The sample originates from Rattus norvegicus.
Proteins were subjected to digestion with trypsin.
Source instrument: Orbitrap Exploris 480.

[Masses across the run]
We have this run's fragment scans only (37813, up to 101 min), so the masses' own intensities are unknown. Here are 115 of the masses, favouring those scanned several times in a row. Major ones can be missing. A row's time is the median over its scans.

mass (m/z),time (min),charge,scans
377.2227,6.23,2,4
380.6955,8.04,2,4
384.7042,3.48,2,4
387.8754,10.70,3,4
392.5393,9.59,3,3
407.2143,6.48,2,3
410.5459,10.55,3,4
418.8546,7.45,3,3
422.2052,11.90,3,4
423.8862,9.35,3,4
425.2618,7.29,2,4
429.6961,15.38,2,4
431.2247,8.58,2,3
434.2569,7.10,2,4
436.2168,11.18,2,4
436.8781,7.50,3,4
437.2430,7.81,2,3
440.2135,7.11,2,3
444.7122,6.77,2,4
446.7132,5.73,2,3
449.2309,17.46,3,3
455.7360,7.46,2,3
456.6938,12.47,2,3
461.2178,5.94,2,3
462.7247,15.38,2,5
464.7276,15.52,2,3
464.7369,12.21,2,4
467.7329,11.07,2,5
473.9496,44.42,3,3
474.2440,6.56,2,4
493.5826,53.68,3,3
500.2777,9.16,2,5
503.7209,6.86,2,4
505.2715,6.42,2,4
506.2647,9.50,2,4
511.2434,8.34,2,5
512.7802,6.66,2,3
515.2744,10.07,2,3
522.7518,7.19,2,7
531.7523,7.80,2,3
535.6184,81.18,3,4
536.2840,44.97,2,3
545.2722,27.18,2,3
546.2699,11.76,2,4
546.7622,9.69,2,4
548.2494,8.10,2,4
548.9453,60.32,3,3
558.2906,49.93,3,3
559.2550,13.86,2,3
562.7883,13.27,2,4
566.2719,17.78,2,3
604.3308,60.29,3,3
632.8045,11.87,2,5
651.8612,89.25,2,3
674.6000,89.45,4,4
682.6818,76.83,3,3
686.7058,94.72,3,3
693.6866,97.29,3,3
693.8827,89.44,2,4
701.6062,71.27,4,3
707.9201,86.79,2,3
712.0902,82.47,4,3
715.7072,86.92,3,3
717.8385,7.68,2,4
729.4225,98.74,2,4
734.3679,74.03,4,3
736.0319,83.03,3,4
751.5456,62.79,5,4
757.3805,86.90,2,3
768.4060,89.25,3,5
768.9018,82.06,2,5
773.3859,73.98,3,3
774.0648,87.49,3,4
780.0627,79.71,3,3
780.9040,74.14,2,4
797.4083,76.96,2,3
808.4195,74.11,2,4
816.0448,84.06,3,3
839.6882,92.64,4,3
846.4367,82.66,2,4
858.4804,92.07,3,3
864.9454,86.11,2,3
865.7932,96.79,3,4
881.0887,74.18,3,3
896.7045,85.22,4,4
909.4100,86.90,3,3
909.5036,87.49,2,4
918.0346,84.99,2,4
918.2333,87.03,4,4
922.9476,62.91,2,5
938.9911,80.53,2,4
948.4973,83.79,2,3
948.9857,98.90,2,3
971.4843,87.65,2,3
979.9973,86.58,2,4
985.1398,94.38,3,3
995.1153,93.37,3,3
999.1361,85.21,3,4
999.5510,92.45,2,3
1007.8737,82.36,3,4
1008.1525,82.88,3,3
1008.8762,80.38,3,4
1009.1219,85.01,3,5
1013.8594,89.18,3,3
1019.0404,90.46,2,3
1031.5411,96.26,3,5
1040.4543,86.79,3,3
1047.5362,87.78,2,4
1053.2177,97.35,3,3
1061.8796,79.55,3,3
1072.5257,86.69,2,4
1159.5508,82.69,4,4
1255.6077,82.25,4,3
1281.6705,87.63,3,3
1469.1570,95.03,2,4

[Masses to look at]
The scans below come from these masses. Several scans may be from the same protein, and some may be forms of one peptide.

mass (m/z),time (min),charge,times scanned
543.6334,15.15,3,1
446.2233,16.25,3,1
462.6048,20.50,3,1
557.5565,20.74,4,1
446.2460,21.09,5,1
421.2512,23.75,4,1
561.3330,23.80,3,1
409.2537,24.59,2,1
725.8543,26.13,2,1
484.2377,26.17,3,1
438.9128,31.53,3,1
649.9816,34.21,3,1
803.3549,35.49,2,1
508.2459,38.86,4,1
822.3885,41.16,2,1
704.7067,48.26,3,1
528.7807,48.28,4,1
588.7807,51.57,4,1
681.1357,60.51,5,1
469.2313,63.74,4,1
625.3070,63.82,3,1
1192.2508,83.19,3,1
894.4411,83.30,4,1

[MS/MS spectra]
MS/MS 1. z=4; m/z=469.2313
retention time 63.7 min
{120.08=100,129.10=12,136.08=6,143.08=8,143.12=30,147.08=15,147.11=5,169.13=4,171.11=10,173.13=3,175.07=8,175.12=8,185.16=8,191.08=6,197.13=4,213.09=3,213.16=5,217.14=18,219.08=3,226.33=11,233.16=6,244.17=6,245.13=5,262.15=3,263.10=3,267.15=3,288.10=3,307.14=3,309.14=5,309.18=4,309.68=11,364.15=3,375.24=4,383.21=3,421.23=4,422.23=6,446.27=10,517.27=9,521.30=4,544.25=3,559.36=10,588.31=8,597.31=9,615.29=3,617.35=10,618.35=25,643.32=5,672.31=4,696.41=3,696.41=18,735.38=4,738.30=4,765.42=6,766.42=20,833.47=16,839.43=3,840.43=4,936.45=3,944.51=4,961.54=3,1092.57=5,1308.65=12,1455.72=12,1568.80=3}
First choice: SSMLFDTMQHHLALSR
Est. probability: 99%
Protein: Microtubule-associated protein 1B (Map1b, P15205)
Peak labels: 120.08 (immonium F); 147.08 (a2); 175.07 (b2); 175.12 (y1); 191.08 (SM-CO internal); 217.14 (ML-CO internal); 219.08 (SM internal); 245.13 (ML internal); 262.15 (y2); 263.10 (FD internal); 288.10 (b3-H2O); 364.15 (FDT internal); 375.24 (y3); 446.27 (y4); 559.36 (y5); 588.31 (y10-H2O^2); 597.31 (y10^2); 696.41 (y6); 833.47 (y7); 944.51 (y8-NH3); 961.54 (y8); 1092.57 (y9); 1308.65 (y11); 1455.72 (y12); 1568.80 (y13)

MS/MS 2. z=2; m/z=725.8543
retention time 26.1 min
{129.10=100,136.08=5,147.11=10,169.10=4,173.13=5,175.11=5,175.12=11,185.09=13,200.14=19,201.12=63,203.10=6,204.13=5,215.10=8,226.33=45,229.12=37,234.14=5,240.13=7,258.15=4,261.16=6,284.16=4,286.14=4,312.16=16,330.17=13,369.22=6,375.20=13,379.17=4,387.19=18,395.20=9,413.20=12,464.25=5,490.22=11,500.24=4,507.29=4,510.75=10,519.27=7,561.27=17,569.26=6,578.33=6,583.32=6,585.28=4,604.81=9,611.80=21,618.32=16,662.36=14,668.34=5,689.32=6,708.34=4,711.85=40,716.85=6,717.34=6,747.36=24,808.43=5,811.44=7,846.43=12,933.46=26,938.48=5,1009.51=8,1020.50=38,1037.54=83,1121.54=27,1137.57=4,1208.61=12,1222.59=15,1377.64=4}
First choice: DLTTSSVEKDNGGK
Est. probability: 99%
Protein: Microtubule-associated protein 1B (Map1b, P15205)
Peak labels: 129.10 (y1-H2O); 147.11 (y1); 175.11 (TT-CO internal); 185.09 (TT-H2O internal); 201.12 (a2); 203.10 (TT internal); 204.13 (y2); 229.12 (b2); 240.13 (EK-H2O internal); 258.15 (EK internal); 261.16 (y3); 312.16 (b3-H2O); 330.17 (b3); 375.20 (y4); 413.20 (b4-H2O); 490.22 (y5); 500.24 (b5-H2O); 510.75 (y10^2); 561.27 (y11^2); 611.80 (y12^2); 618.32 (y6); 668.34 (y13^2); 716.85 (p-H2O^2); 717.34 (p-NH3^2); 747.36 (y7); 846.43 (y8); 933.46 (y9); 1020.50 (y10); 1121.54 (y11); 1222.59 (y12)

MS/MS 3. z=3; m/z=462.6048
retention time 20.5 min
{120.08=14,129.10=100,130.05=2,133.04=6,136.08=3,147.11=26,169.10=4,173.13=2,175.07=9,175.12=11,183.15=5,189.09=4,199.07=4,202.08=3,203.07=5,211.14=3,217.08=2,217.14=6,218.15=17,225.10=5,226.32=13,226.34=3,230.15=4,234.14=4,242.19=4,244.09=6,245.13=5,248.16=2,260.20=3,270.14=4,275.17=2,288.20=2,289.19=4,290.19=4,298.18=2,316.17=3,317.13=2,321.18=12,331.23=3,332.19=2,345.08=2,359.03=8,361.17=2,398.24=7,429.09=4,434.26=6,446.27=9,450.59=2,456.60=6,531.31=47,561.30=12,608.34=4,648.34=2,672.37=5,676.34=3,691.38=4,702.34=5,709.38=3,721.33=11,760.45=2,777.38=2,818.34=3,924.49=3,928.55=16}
First choice: ESLKPATKPLSSK
Est. probability: 99%
Protein: Microtubule-associated protein 1B (Map1b, P15205)
Peak labels: 129.10 (y1-H2O); 147.11 (y1); 189.09 (a2); 199.07 (b2-H2O); 217.08 (b2); 234.14 (y2); 270.14 (PAT internal); 298.18 (PLS internal); 321.18 (y3); 398.24 (KPAT internal); 434.26 (y4); 456.60 (p-H2O^3); 531.31 (y5); 608.34 (b6-H2O); 709.38 (b7-H2O); 760.45 (y7); 928.55 (y9)

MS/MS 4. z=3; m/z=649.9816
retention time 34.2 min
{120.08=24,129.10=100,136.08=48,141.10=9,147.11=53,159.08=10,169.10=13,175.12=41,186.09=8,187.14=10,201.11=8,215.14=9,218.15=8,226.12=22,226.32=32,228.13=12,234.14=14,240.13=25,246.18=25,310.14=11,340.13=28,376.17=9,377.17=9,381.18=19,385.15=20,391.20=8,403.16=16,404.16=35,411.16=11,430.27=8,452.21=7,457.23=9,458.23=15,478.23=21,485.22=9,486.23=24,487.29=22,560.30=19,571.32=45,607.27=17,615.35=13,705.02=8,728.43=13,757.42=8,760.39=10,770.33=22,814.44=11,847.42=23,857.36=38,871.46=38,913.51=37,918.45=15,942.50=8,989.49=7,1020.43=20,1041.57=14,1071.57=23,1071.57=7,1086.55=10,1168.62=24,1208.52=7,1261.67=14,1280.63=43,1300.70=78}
First choice: ITKTPQASTYSYETSDR
Est. probability: 99%
Protein: Microtubule-associated protein 1B (Map1b, P15205)
Peak labels: 136.08 (immonium Y); 175.12 (y1); 187.14 (a2); 215.14 (b2); 478.23 (y4); 607.27 (y5); 770.33 (y6); 857.36 (y7); 1020.43 (y8); 1208.52 (y10)
Looks chimeric with: GTVQGQLQGPVSK [z=2] - 147.11 (y1); 159.08 (b2); 234.14 (y2); 430.27 (y4); 487.29 (y5); 615.35 (y6); 728.43 (y7); 913.51 (y9); 1041.57 (y10)

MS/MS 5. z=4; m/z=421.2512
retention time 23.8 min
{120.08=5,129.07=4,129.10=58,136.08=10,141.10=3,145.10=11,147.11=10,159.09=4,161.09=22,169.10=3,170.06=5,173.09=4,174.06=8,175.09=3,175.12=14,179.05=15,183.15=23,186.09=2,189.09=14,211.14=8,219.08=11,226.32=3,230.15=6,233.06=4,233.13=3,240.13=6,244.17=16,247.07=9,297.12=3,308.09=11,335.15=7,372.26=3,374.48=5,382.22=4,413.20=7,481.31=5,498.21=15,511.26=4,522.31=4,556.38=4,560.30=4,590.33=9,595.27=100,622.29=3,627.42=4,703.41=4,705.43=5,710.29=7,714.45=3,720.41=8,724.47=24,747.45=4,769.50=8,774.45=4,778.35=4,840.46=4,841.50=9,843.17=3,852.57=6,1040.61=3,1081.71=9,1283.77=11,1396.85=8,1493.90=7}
First choice: STPLSDTKKPAALKPK
Est. probability: 99%
Protein: Microtubule-associated protein 1B (Map1b, P15205)
Peak labels: 129.10 (y1-H2O); 147.11 (y1); 161.09 (a2); 189.09 (b2); 240.13 (PAA internal); 244.17 (y2); 372.26 (y3); 413.20 (PLSD internal); 481.31 (PAALK internal); 556.38 (y5); 590.33 (b12-H2O^2); 627.42 (y6); 724.47 (y7); 747.45 (y14^2); 852.57 (y8); 1081.71 (y10); 1283.77 (y12); 1396.85 (y13); 1493.90 (y14)

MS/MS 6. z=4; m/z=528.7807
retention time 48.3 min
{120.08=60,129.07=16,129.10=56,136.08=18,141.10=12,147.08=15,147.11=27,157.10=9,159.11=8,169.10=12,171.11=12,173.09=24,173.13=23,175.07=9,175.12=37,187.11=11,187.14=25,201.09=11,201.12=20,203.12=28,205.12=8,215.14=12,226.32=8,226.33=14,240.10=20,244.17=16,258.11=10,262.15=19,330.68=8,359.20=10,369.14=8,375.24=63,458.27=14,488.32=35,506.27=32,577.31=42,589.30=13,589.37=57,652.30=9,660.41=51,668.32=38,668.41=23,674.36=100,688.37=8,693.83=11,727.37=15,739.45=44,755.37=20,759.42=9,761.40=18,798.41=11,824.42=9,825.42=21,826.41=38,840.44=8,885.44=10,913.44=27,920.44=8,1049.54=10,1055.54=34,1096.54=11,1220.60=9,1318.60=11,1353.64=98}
First choice: EQEAKREPVGNDVATILSR
Est. probability: 90%
Protein: Wiskott-Aldrich syndrome protein family member (Wasf3, M0R7F3)
Peak labels: 175.12 (y1); 240.10 (b2-H2O); 258.11 (b2); 262.15 (y2); 369.14 (b3-H2O); 375.24 (y3); 488.32 (y4); 589.37 (y5); 660.41 (y6); 668.32 (b12-H2O^2); 1049.54 (b9-H2O); 1220.60 (b11-H2O); 1353.64 (b12)
Looks chimeric with: DSERGPLASPAFSPR [z=3] - 359.20 (y3); 506.27 (y4); 577.31 (y5); 674.36 (y6); 755.37 (b7); 826.41 (b8); 913.44 (b9)

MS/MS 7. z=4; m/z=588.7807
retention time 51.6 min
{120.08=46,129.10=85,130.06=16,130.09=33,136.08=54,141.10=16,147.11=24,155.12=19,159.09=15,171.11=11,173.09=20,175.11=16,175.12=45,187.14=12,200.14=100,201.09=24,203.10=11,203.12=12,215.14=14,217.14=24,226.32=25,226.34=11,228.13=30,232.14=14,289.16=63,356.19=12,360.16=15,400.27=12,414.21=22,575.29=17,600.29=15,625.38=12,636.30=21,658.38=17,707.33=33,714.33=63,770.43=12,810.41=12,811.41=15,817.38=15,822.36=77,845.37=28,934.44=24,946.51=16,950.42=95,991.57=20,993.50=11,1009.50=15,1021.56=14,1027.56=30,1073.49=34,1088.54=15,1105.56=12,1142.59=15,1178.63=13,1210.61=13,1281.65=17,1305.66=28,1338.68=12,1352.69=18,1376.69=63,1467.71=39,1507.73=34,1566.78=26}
First choice: RQEWNMMAYDKELRPDNR
Est. probability: 99%
Protein: Wiskott-Aldrich syndrome protein family member (Wasf3, M0R7F3)
Peak labels: 136.08 (immonium Y); 159.09 (immonium W); 175.12 (y1); 289.16 (y2); 414.21 (b3); 600.29 (b4); 714.33 (b5); 770.43 (y6); 817.38 (a6); 845.37 (b6); 1027.56 (y8); 1142.59 (y9); 1305.66 (y10); 1376.69 (y11); 1507.73 (y12)

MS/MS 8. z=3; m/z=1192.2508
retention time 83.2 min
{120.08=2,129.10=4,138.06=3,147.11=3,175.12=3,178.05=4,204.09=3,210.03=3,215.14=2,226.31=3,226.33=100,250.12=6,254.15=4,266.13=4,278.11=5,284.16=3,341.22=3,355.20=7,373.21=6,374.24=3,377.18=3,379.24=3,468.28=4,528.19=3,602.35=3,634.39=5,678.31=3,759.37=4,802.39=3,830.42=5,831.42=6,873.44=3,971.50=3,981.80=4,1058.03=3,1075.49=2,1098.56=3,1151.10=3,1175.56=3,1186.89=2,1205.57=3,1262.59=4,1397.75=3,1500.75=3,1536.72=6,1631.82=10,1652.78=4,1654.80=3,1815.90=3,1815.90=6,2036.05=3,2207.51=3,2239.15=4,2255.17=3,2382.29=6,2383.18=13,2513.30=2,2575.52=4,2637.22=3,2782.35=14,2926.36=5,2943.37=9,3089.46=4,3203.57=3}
First choice: ASLTLFC[+57.0215]PEEGDWKNSNLDRHNLQDFINIK
Est. probability: 90%
Protein: Microtubule-associated protein 1B (Map1b, P15205)
Peak labels: 120.08 (immonium F); 129.10 (y1-H2O); 147.11 (y1); 254.15 (b3-H2O); 355.20 (b4-H2O); 373.21 (b4); 374.24 (y3); 468.28 (b5-H2O); 634.39 (y5); 1205.57 (b11); 1397.75 (y11); 1536.72 (y25-NH3^2); 2255.17 (y18); 2782.35 (y23); 3089.46 (y25)

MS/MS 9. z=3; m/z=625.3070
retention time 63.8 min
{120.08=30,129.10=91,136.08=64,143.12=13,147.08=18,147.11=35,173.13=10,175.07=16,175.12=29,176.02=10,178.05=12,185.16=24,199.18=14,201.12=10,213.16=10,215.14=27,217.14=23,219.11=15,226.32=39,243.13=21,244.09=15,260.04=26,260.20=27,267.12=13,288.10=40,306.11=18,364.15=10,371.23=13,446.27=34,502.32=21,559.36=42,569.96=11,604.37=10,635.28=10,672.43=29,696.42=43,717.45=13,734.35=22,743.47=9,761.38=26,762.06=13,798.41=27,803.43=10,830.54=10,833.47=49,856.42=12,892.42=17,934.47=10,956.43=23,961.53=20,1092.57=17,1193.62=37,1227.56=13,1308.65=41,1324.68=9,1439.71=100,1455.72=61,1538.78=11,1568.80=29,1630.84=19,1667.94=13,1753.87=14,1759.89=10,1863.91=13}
Same neutral mass as scan 1, in a different charge state and at about the same time. Recurring here: scan 1's y5, y6, y7, y8, y9, y11, y12 and y13.
First choice: SSMLFDTMQHHLALSR
Est. probability: 99%
Protein: Microtubule-associated protein 1B (Map1b, P15205)
Peak labels: 120.08 (immonium F); 147.08 (a2); 175.07 (b2); 175.12 (y1); 288.10 (b3-H2O); 306.11 (b3); 364.15 (FDT internal); 446.27 (y4); 559.36 (y5); 696.42 (y6); 833.47 (y7); 961.53 (y8); 1092.57 (y9); 1193.62 (y10); 1308.65 (y11); 1455.72 (y12); 1568.80 (y13)
Looks chimeric with: IVSRPEELREDDVGTGAGLLEIK [z=4] - 147.11 (y1); 213.16 (b2); 260.20 (y2); 502.32 (y4); 672.43 (y6); 743.47 (y7); 1324.68 (b11); 1439.71 (b12); 1538.78 (b13); 1753.87 (b16)

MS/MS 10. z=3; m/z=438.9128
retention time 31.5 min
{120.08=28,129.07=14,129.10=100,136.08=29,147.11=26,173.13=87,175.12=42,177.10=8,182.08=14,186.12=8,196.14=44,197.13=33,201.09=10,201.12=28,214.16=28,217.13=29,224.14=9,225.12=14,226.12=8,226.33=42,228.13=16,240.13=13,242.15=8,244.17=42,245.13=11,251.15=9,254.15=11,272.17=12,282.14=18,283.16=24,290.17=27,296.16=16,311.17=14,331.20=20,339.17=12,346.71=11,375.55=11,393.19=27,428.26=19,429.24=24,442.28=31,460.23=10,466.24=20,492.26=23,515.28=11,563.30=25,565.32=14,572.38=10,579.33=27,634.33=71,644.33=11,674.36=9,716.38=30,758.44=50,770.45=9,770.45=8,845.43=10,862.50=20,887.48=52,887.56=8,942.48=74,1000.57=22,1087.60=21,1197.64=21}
First choice: VQSLEGEKLSPK
Est. probability: 99%
Protein: Microtubule-associated protein 1B (Map1b, P15205)
Peak labels: 129.10 (y1-H2O); 147.11 (y1); 228.13 (b2); 244.17 (y2); 331.20 (y3); 572.38 (y5); 758.44 (y7); 887.48 (y8); 1000.57 (y9); 1087.60 (y10); 1197.64 (y11-H2O)
Looks chimeric with: KPFPEHLYQR [z=3] - 175.12 (y1); 466.24 (y3); 716.38 (y5); 845.43 (y6); 942.48 (y7)

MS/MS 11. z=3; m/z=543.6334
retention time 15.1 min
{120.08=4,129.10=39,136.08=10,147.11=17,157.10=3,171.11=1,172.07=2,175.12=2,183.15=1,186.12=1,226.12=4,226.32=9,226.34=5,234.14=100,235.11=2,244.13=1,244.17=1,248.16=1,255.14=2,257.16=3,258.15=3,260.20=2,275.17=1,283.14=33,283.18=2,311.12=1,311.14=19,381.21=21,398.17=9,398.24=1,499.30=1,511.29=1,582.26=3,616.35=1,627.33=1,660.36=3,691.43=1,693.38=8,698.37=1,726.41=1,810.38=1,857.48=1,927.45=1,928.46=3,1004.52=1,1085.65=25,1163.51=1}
First choice: DKPGKVESKPSVTEK
Est. probability: 90%
Protein: Microtubule-associated protein 1B (Map1b, P15205)
Peak labels: 129.10 (y1-H2O); 147.11 (y1); 226.12 (b2-H2O); 244.13 (b2); 258.15 (y2-H2O); 616.35 (y11^2); 660.36 (y6); 693.38 (y13^2); 857.48 (y8-H2O); 1004.52 (y9)

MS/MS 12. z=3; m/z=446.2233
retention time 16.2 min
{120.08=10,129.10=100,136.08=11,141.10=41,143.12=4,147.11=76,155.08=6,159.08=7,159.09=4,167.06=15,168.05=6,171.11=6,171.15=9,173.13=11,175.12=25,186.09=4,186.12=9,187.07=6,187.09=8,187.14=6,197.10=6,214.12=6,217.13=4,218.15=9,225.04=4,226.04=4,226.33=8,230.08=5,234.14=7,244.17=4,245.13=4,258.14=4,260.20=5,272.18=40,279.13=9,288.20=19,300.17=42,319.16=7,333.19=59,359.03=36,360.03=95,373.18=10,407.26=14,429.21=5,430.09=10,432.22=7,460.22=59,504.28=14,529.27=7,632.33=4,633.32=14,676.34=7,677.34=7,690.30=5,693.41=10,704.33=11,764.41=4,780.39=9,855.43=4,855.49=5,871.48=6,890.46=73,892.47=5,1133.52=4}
First choice: RSESPFEGKN[+0.9840]GK
Est. probability: 99%
Protein: Microtubule-associated protein 1B (Map1b, P15205)
Peak labels: 120.08 (immonium F); 129.10 (y1-H2O); 147.11 (y1); 186.12 (y2-H2O); 279.13 (b5^2); 319.16 (y3); 373.18 (b3); 432.22 (a4); 460.22 (b4); 504.28 (y5); 633.32 (y6); 676.34 (a6); 704.33 (b6); 780.39 (y7); 1133.52 (b10)

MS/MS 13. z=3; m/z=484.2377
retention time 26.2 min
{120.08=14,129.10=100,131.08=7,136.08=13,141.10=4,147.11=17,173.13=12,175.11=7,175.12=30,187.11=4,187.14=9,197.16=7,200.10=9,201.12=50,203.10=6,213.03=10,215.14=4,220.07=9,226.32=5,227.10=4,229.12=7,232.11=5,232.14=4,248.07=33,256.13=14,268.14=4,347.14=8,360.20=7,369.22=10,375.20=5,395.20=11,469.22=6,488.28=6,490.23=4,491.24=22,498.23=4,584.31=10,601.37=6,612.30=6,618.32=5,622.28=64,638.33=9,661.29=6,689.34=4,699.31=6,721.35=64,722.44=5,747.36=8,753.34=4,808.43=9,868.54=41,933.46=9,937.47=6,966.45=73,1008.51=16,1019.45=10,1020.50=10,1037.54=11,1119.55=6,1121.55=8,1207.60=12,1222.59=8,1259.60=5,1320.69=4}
The same neutral mass as scan 2, in a different charge state and at about the same time. The peaks in common include scan 2's y4, y5, y6, y7, y9, y10, y11 and y12.
First choice: DLTTSSVEKDNGGK
Est. probability: 99%
Protein: Microtubule-associated protein 1B (Map1b, P15205)
Peak labels: 129.10 (y1-H2O); 131.08 (y3^2); 147.11 (y1); 187.11 (y2-NH3); 201.12 (a2); 229.12 (b2); 375.20 (y4); 490.23 (y5); 618.32 (y6); 747.36 (y7); 933.46 (y9); 1020.50 (y10); 1121.55 (y11); 1222.59 (y12)
Looks chimeric with: KIAQAEGLKDGYR [z=3] - 175.12 (y1); 395.20 (y3); 638.33 (y5); 808.43 (y7); 937.47 (y8); 1008.51 (y9); 1207.60 (y11); 1320.69 (y12)

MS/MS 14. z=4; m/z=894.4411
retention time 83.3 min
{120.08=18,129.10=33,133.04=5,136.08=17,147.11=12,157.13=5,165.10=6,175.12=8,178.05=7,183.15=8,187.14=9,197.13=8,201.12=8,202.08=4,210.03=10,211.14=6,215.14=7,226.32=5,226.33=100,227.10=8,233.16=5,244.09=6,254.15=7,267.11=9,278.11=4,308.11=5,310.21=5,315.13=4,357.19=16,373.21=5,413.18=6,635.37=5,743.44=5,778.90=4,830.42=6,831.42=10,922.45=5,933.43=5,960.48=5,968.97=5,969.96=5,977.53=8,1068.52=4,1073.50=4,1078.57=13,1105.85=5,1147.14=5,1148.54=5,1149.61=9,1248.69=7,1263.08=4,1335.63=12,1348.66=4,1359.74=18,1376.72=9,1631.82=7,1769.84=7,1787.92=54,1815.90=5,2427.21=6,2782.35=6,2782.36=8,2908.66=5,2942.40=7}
Same neutral mass as scan 8, at another charge and at about the same time. The peaks in common include that scan's b4, y1 and y23.
First choice: ASLTLFC[+57.0215]PEEGDWKNSNLDRHNLQDFINIK
Est. probability: 60%
Protein: Microtubule-associated protein 1B (Map1b, P15205), if the peptide is right
Peak labels: 120.08 (immonium F); 129.10 (y1-H2O); 133.04 (immonium C(cam)); 147.11 (y1); 254.15 (b3-H2O); 373.21 (b4); 1105.85 (b28^3); 1148.54 (b10); 2427.21 (y20); 2782.36 (y23); 2942.40 (y24)

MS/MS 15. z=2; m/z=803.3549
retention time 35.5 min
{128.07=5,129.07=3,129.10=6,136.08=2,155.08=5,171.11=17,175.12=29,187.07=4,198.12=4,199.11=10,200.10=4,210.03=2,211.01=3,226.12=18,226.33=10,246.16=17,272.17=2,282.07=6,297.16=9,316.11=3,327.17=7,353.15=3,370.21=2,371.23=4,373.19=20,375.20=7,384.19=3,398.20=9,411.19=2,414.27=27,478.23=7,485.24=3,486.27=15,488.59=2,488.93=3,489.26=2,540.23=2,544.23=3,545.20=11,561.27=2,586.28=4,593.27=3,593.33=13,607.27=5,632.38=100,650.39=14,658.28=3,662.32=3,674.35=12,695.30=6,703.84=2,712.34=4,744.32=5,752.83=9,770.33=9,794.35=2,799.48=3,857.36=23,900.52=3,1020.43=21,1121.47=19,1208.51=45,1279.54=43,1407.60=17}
Against scan 4, the neutral mass is about 342.23 Da lighter. The peaks in common include that scan's y1, y4, y5, y6, y7, y8 and y10.
First choice: TPQASTYSYETSDR
Est. probability: 99%
Protein: Microtubule-associated protein 1B (Map1b, P15205)
Peak labels: 136.08 (immonium Y); 171.11 (a2); 175.12 (y1); 198.12 (PQ-CO internal); 199.11 (b2); 200.10 (QA internal); 226.12 (PQ internal); 297.16 (PQA internal); 327.17 (b3); 370.21 (a4); 384.19 (PQAS internal); 398.20 (b4); 478.23 (y4); 485.24 (b5); 586.28 (b6); 607.27 (y5); 695.30 (y12-H2O^2); 744.32 (y13-NH3^2); 752.83 (y13^2); 770.33 (y6); 794.35 (p-H2O^2); 857.36 (y7); 1020.43 (y8); 1121.47 (y9); 1208.51 (y10); 1279.54 (y11); 1407.60 (y12)

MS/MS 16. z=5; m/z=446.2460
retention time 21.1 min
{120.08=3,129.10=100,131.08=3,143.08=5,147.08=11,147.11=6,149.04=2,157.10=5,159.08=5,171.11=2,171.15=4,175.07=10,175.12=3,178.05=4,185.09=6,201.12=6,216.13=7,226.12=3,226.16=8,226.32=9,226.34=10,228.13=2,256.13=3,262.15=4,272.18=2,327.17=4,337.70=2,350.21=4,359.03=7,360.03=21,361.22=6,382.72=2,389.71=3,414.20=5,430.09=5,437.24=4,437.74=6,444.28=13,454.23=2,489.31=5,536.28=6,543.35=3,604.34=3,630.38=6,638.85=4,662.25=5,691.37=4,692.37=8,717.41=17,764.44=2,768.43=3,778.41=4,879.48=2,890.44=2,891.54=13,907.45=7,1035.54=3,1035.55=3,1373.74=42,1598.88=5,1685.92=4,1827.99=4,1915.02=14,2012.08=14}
First choice: SKPSAASPKPGALKESSDKVSR
Est. probability: 99%
Protein: Microtubule-associated protein 1B (Map1b, P15205)
Peak labels: 157.10 (b3^2); 175.12 (y1); 216.13 (b2); 226.12 (PGA internal); 256.13 (PSA internal); 262.15 (y2); 327.17 (PSAA internal); 361.22 (y3); 389.71 (y7^2); 414.20 (PSAAS internal); 454.23 (y8^2); 489.31 (y4); 604.34 (y5); 638.85 (y12^2); 691.37 (y6); 778.41 (y7); 907.45 (y8); 1035.55 (y9); 1373.74 (y13); 1598.88 (y15); 1685.92 (y16); 1827.99 (y18); 1915.02 (y19); 2012.08 (y20)

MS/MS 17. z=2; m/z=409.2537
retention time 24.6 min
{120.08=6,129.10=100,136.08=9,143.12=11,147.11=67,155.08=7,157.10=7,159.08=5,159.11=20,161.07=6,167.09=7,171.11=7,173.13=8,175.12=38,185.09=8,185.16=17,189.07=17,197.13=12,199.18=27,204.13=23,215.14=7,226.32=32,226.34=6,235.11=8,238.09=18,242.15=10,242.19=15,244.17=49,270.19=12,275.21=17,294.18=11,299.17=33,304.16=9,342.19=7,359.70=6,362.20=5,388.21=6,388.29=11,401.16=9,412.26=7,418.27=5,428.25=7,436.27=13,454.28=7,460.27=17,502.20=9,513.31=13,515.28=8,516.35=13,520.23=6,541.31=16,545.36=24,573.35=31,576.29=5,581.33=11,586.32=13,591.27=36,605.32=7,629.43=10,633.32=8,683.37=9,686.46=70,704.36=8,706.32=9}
First choice: MGIQLKK
Est. probability: 99%
Protein: Wiskott-Aldrich syndrome protein family member (Wasf3, M0R7F3)
Peak labels: 129.10 (y1-H2O); 147.11 (y1); 161.07 (a2); 189.07 (b2); 275.21 (y2); 299.17 (GIQ internal); 388.29 (y3); 412.26 (GIQL internal); 516.35 (y4); 629.43 (y5); 686.46 (y6)
Looks chimeric with: RLPSSPASPSPK [z=3] - 244.17 (y2); 270.19 (b2); 428.25 (y4); 454.28 (b4); 515.28 (y5); 541.31 (b5); 586.32 (y6); 683.37 (y7)

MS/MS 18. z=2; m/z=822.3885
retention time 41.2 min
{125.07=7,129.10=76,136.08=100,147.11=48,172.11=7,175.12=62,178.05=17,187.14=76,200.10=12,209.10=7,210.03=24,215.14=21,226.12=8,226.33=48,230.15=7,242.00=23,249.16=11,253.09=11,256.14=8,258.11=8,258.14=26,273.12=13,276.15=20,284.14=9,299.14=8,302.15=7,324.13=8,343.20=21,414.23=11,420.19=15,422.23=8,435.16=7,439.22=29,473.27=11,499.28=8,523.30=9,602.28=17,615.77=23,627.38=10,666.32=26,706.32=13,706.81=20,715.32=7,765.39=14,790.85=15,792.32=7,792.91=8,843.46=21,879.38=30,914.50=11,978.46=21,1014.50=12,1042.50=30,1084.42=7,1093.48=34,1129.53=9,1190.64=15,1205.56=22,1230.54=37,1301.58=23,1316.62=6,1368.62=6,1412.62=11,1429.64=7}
First choice: TIQAHDVGGYYYEK
Est. probability: 99%
Protein: Microtubule-associated protein 1B (Map1b, P15205)
Peak labels: 129.10 (y1-H2O); 136.08 (immonium Y); 147.11 (y1); 172.11 (QA-CO internal); 187.14 (a2); 200.10 (QA internal); 209.10 (AH internal); 215.14 (b2); 253.09 (HD internal); 258.14 (y2-H2O); 276.15 (y2); 324.13 (AHD internal); 343.20 (b3); 414.23 (b4); 439.22 (y3); 602.28 (y4); 615.77 (y10^2); 666.32 (b6); 706.32 (y12-H2O^2); 706.81 (y12-NH3^2); 715.32 (y12^2); 765.39 (b7); 879.38 (y7); 978.46 (y8); 1014.50 (a10); 1042.50 (b10); 1093.48 (y9); 1205.56 (b11); 1230.54 (y10); 1301.58 (y11); 1368.62 (b12); 1412.62 (y12-NH3); 1429.64 (y12)

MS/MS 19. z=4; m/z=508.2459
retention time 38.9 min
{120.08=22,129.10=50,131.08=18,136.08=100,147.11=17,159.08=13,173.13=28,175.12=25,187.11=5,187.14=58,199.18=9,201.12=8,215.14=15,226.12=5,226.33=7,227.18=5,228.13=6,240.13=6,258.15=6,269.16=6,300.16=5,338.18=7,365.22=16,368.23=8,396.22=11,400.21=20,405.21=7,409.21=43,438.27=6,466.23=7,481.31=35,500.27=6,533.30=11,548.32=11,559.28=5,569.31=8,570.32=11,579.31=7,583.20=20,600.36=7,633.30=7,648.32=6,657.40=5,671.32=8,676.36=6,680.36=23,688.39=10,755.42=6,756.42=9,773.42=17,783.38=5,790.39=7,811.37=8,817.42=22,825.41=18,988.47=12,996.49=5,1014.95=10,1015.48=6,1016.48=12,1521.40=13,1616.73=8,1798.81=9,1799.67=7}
Against scan 18, the neutral mass is about 386.19 Da heavier. The peaks in common include that scan's b2. Shifted by that mass: scan 18's y1 to 533.30 (y4 here), y3 to 825.41 (y6 here), y4 to 988.47 (y7 here), y10 to 1616.73 (y13 here).
First choice: TIQAHDVGGYYYEKTER
Est. probability: 99%
Protein: Microtubule-associated protein 1B (Map1b, P15205)
Peak labels: 136.08 (immonium Y); 175.12 (y1); 187.14 (a2); 215.14 (b2); 396.22 (b4-H2O); 405.21 (y3); 533.30 (y4); 633.30 (y10^2); 825.41 (y6); 988.47 (y7); 1015.48 (p^2); 1616.73 (y13); 1798.81 (y15-NH3)

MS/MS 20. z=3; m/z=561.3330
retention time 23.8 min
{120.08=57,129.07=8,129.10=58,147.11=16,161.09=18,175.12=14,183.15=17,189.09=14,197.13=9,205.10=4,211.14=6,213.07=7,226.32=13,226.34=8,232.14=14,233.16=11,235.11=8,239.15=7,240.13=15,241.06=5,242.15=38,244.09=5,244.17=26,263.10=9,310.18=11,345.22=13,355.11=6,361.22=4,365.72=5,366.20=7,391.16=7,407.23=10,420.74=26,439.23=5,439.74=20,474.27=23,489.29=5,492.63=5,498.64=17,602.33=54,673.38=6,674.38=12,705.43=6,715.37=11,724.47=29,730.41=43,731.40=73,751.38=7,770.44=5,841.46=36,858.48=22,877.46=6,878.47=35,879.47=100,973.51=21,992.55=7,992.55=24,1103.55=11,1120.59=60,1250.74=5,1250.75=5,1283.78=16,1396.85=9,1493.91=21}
The same neutral mass as scan 5, at another charge and at about the same time. Recurring here: scan 5's b2, y1, y2, y7, y12, y13 and y14.
First choice: STPLSDTKKPAALKPK
Est. probability: 90%
Protein: Microtubule-associated protein 1B (Map1b, P15205)
Peak labels: 129.10 (y1-H2O); 147.11 (y1); 161.09 (a2); 189.09 (b2); 244.17 (y2); 498.64 (y14^3); 724.47 (y7); 1283.78 (y12); 1396.85 (y13); 1493.91 (y14)
Looks chimeric with: FDQKQELGR [z=2] - 175.12 (y1); 232.14 (y2); 263.10 (b2); 345.22 (y3); 391.16 (b3); 474.27 (y4); 602.33 (y5); 858.48 (y7); 973.51 (y8)

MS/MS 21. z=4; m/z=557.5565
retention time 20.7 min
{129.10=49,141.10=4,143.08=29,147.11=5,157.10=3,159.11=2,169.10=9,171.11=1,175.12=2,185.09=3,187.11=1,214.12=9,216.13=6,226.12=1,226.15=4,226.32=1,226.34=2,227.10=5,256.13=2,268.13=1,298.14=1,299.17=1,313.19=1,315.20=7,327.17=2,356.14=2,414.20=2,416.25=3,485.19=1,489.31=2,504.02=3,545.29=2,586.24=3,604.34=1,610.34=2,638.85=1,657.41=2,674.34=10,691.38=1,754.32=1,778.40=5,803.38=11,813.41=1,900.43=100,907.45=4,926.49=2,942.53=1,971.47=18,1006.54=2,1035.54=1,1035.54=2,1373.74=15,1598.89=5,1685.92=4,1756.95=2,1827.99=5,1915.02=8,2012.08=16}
Same neutral mass as scan 16, at another charge and at about the same time. The peaks in common include that scan's y9, y12^2, y13, y15, y16, y18, y19 and y20.
First choice: SKPSAASPKPGALKESSDKVSR
Est. probability: 99%
Protein: Microtubule-associated protein 1B (Map1b, P15205)
Peak labels: 157.10 (b3^2); 175.12 (y1); 216.13 (b2); 226.12 (PGA internal); 256.13 (PSA internal); 313.19 (b3); 327.17 (PSAA internal); 414.20 (PSAAS internal); 489.31 (y4); 604.34 (y5); 610.34 (y11^2); 638.85 (y12^2); 691.38 (y6); 778.40 (y7); 907.45 (y8); 1006.54 (y20^2); 1035.54 (y9); 1373.74 (y13); 1598.89 (y15); 1685.92 (y16); 1756.95 (y17); 1827.99 (y18); 1915.02 (y19); 2012.08 (y20)
Looks chimeric with: AAAPEEETPAK [z=2] - 143.08 (b2); 147.11 (y1); 214.12 (b3); 315.20 (y3); 416.25 (y4); 545.29 (y5); 674.34 (y6); 803.38 (y7); 900.43 (y8); 971.47 (y9)

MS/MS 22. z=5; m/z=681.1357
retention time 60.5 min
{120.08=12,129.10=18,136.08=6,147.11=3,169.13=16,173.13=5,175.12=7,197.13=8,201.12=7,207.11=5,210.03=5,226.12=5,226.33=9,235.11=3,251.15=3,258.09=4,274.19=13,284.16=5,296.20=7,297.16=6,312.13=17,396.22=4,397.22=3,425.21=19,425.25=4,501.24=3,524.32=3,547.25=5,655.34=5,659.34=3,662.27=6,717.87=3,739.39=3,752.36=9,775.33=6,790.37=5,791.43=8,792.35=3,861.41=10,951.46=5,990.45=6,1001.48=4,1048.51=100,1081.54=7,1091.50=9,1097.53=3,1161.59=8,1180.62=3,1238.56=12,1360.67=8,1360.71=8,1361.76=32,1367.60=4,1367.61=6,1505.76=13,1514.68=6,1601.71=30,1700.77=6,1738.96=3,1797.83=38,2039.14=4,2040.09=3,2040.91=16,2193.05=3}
First choice: SSHLPTEVTEKPQAVPVSFEFTEAKDENER
Est. probability: 99%
Protein: Microtubule-associated protein 1B (Map1b, P15205)
Peak labels: 120.08 (immonium F); 169.13 (VP-CO internal); 173.13 (VT-CO internal); 175.12 (y1); 197.13 (VP internal); 201.12 (VT internal); 207.11 (SF-CO internal); 226.12 (PQ internal); 235.11 (SF internal); 251.15 (HL internal); 284.16 (PVS internal); 296.20 (VPV internal); 297.16 (PQA internal); 312.13 (b3); 396.22 (PQAV internal); 397.22 (a4); 425.21 (b4); 425.25 (KPQA internal); 547.25 (y4); 662.27 (y5); 717.87 (b13^2); 752.36 (b7); 790.37 (y6); 792.35 (y13-H2O^2); 861.41 (y7); 990.45 (y8); 1048.51 (y18^2); 1091.50 (y9); 1238.56 (y10); 1367.61 (y11); 1505.76 (b14); 1514.68 (y12); 1601.71 (y13); 1700.77 (y14); 1797.83 (y15); 2193.05 (y19)

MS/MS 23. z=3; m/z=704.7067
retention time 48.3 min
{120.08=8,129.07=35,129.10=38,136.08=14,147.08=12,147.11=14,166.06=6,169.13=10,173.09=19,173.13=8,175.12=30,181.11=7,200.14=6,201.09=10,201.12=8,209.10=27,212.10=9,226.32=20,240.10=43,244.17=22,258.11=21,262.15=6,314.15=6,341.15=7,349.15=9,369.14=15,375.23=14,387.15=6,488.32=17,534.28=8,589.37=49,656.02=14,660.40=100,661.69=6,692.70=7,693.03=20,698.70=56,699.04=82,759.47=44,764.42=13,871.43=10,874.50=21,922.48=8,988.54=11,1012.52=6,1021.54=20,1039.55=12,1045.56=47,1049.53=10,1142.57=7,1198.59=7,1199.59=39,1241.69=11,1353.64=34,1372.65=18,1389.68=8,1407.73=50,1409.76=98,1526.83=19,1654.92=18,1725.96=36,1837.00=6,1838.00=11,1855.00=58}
Same neutral mass as scan 6, in a different charge state and at about the same time. Recurring here: that scan's b2, b12, y1, y2, y3, y4, y5 and y6.
First choice: EQEAKREPVGNDVATILSR
Est. probability: 99%
Protein: Wiskott-Aldrich syndrome protein family member (Wasf3, M0R7F3)
Peak labels: 173.09 (AT internal); 173.13 (LS-CO internal); 175.12 (y1); 200.14 (AK internal); 201.09 (EA internal); 201.12 (LS internal); 240.10 (b2-H2O); 258.11 (b2); 262.15 (y2); 369.14 (b3-H2O); 375.23 (y3); 387.15 (b3); 488.32 (y4); 534.28 (b9^2); 589.37 (y5); 660.40 (y6); 661.69 (y18^3); 698.70 (p-H2O^3); 699.04 (p-NH3^3); 759.47 (y7); 871.43 (b7); 874.50 (y8); 988.54 (y9); 1045.56 (y10); 1049.53 (b9-H2O); 1241.69 (y12); 1353.64 (b12); 1526.83 (y14); 1654.92 (y15); 1725.96 (y16); 1837.00 (y17-H2O); 1838.00 (y17-H2O M+1); 1855.00 (y17)

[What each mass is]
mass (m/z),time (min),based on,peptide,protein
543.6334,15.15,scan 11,DKPGKVESKPSVTEK,Map1b
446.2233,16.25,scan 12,RSESPFEGKN[+0.9840]GK,Map1b
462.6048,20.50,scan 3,ESLKPATKPLSSK,Map1b
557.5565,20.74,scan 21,SKPSAASPKPGALKESSDKVSR,Map1b
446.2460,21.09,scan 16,SKPSAASPKPGALKESSDKVSR,Map1b
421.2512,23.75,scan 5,STPLSDTKKPAALKPK,Map1b
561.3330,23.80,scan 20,STPLSDTKKPAALKPK,Map1b
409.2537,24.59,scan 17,MGIQLKK,Wasf3
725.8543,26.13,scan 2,DLTTSSVEKDNGGK,Map1b
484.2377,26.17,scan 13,DLTTSSVEKDNGGK,Map1b
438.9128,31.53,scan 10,VQSLEGEKLSPK,Map1b
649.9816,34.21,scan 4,ITKTPQASTYSYETSDR,Map1b
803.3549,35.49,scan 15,TPQASTYSYETSDR,Map1b
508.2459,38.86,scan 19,TIQAHDVGGYYYEKTER,Map1b
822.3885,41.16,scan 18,TIQAHDVGGYYYEK,Map1b
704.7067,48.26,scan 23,EQEAKREPVGNDVATILSR,Wasf3
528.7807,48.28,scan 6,EQEAKREPVGNDVATILSR,Wasf3
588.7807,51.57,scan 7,RQEWNMMAYDKELRPDNR,Wasf3
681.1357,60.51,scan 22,SSHLPTEVTEKPQAVPVSFEFTEAKDENER,Map1b
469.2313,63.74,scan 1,SSMLFDTMQHHLALSR,Map1b
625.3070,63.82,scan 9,SSMLFDTMQHHLALSR,Map1b
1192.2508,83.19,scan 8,ASLTLFC[+57.0215]PEEGDWKNSNLDRHNLQDFINIK,Map1b
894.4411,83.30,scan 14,ASLTLFC[+57.0215]PEEGDWKNSNLDRHNLQDFINIK (uncertain),"Map1b, if the peptide is right"

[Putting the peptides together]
- Scans 1, 2, 3, 4, 5, 8, 9, 10, 11, 12, 13, 15, 16, 18, 19, 20, 21 and 22: 14 peptides of Microtubule-associated protein 1B (Map1b, P15205). These scans cover residues 184-213, 543-555, 591-605, 740-755, 1338-1367, 1417-1428, 1763-1774, 1827-1856, 1888-1904, 2041-2057 and 2258-2279 of its 2461 residues. Scan 14 may belong here too.
- Scans 6, 7, 17 and 23: 3 peptides of Wiskott-Aldrich syndrome protein family member (Wasf3, M0R7F3). These scans cover residues 202-219, 450-456 and 462-480 of its 502 residues.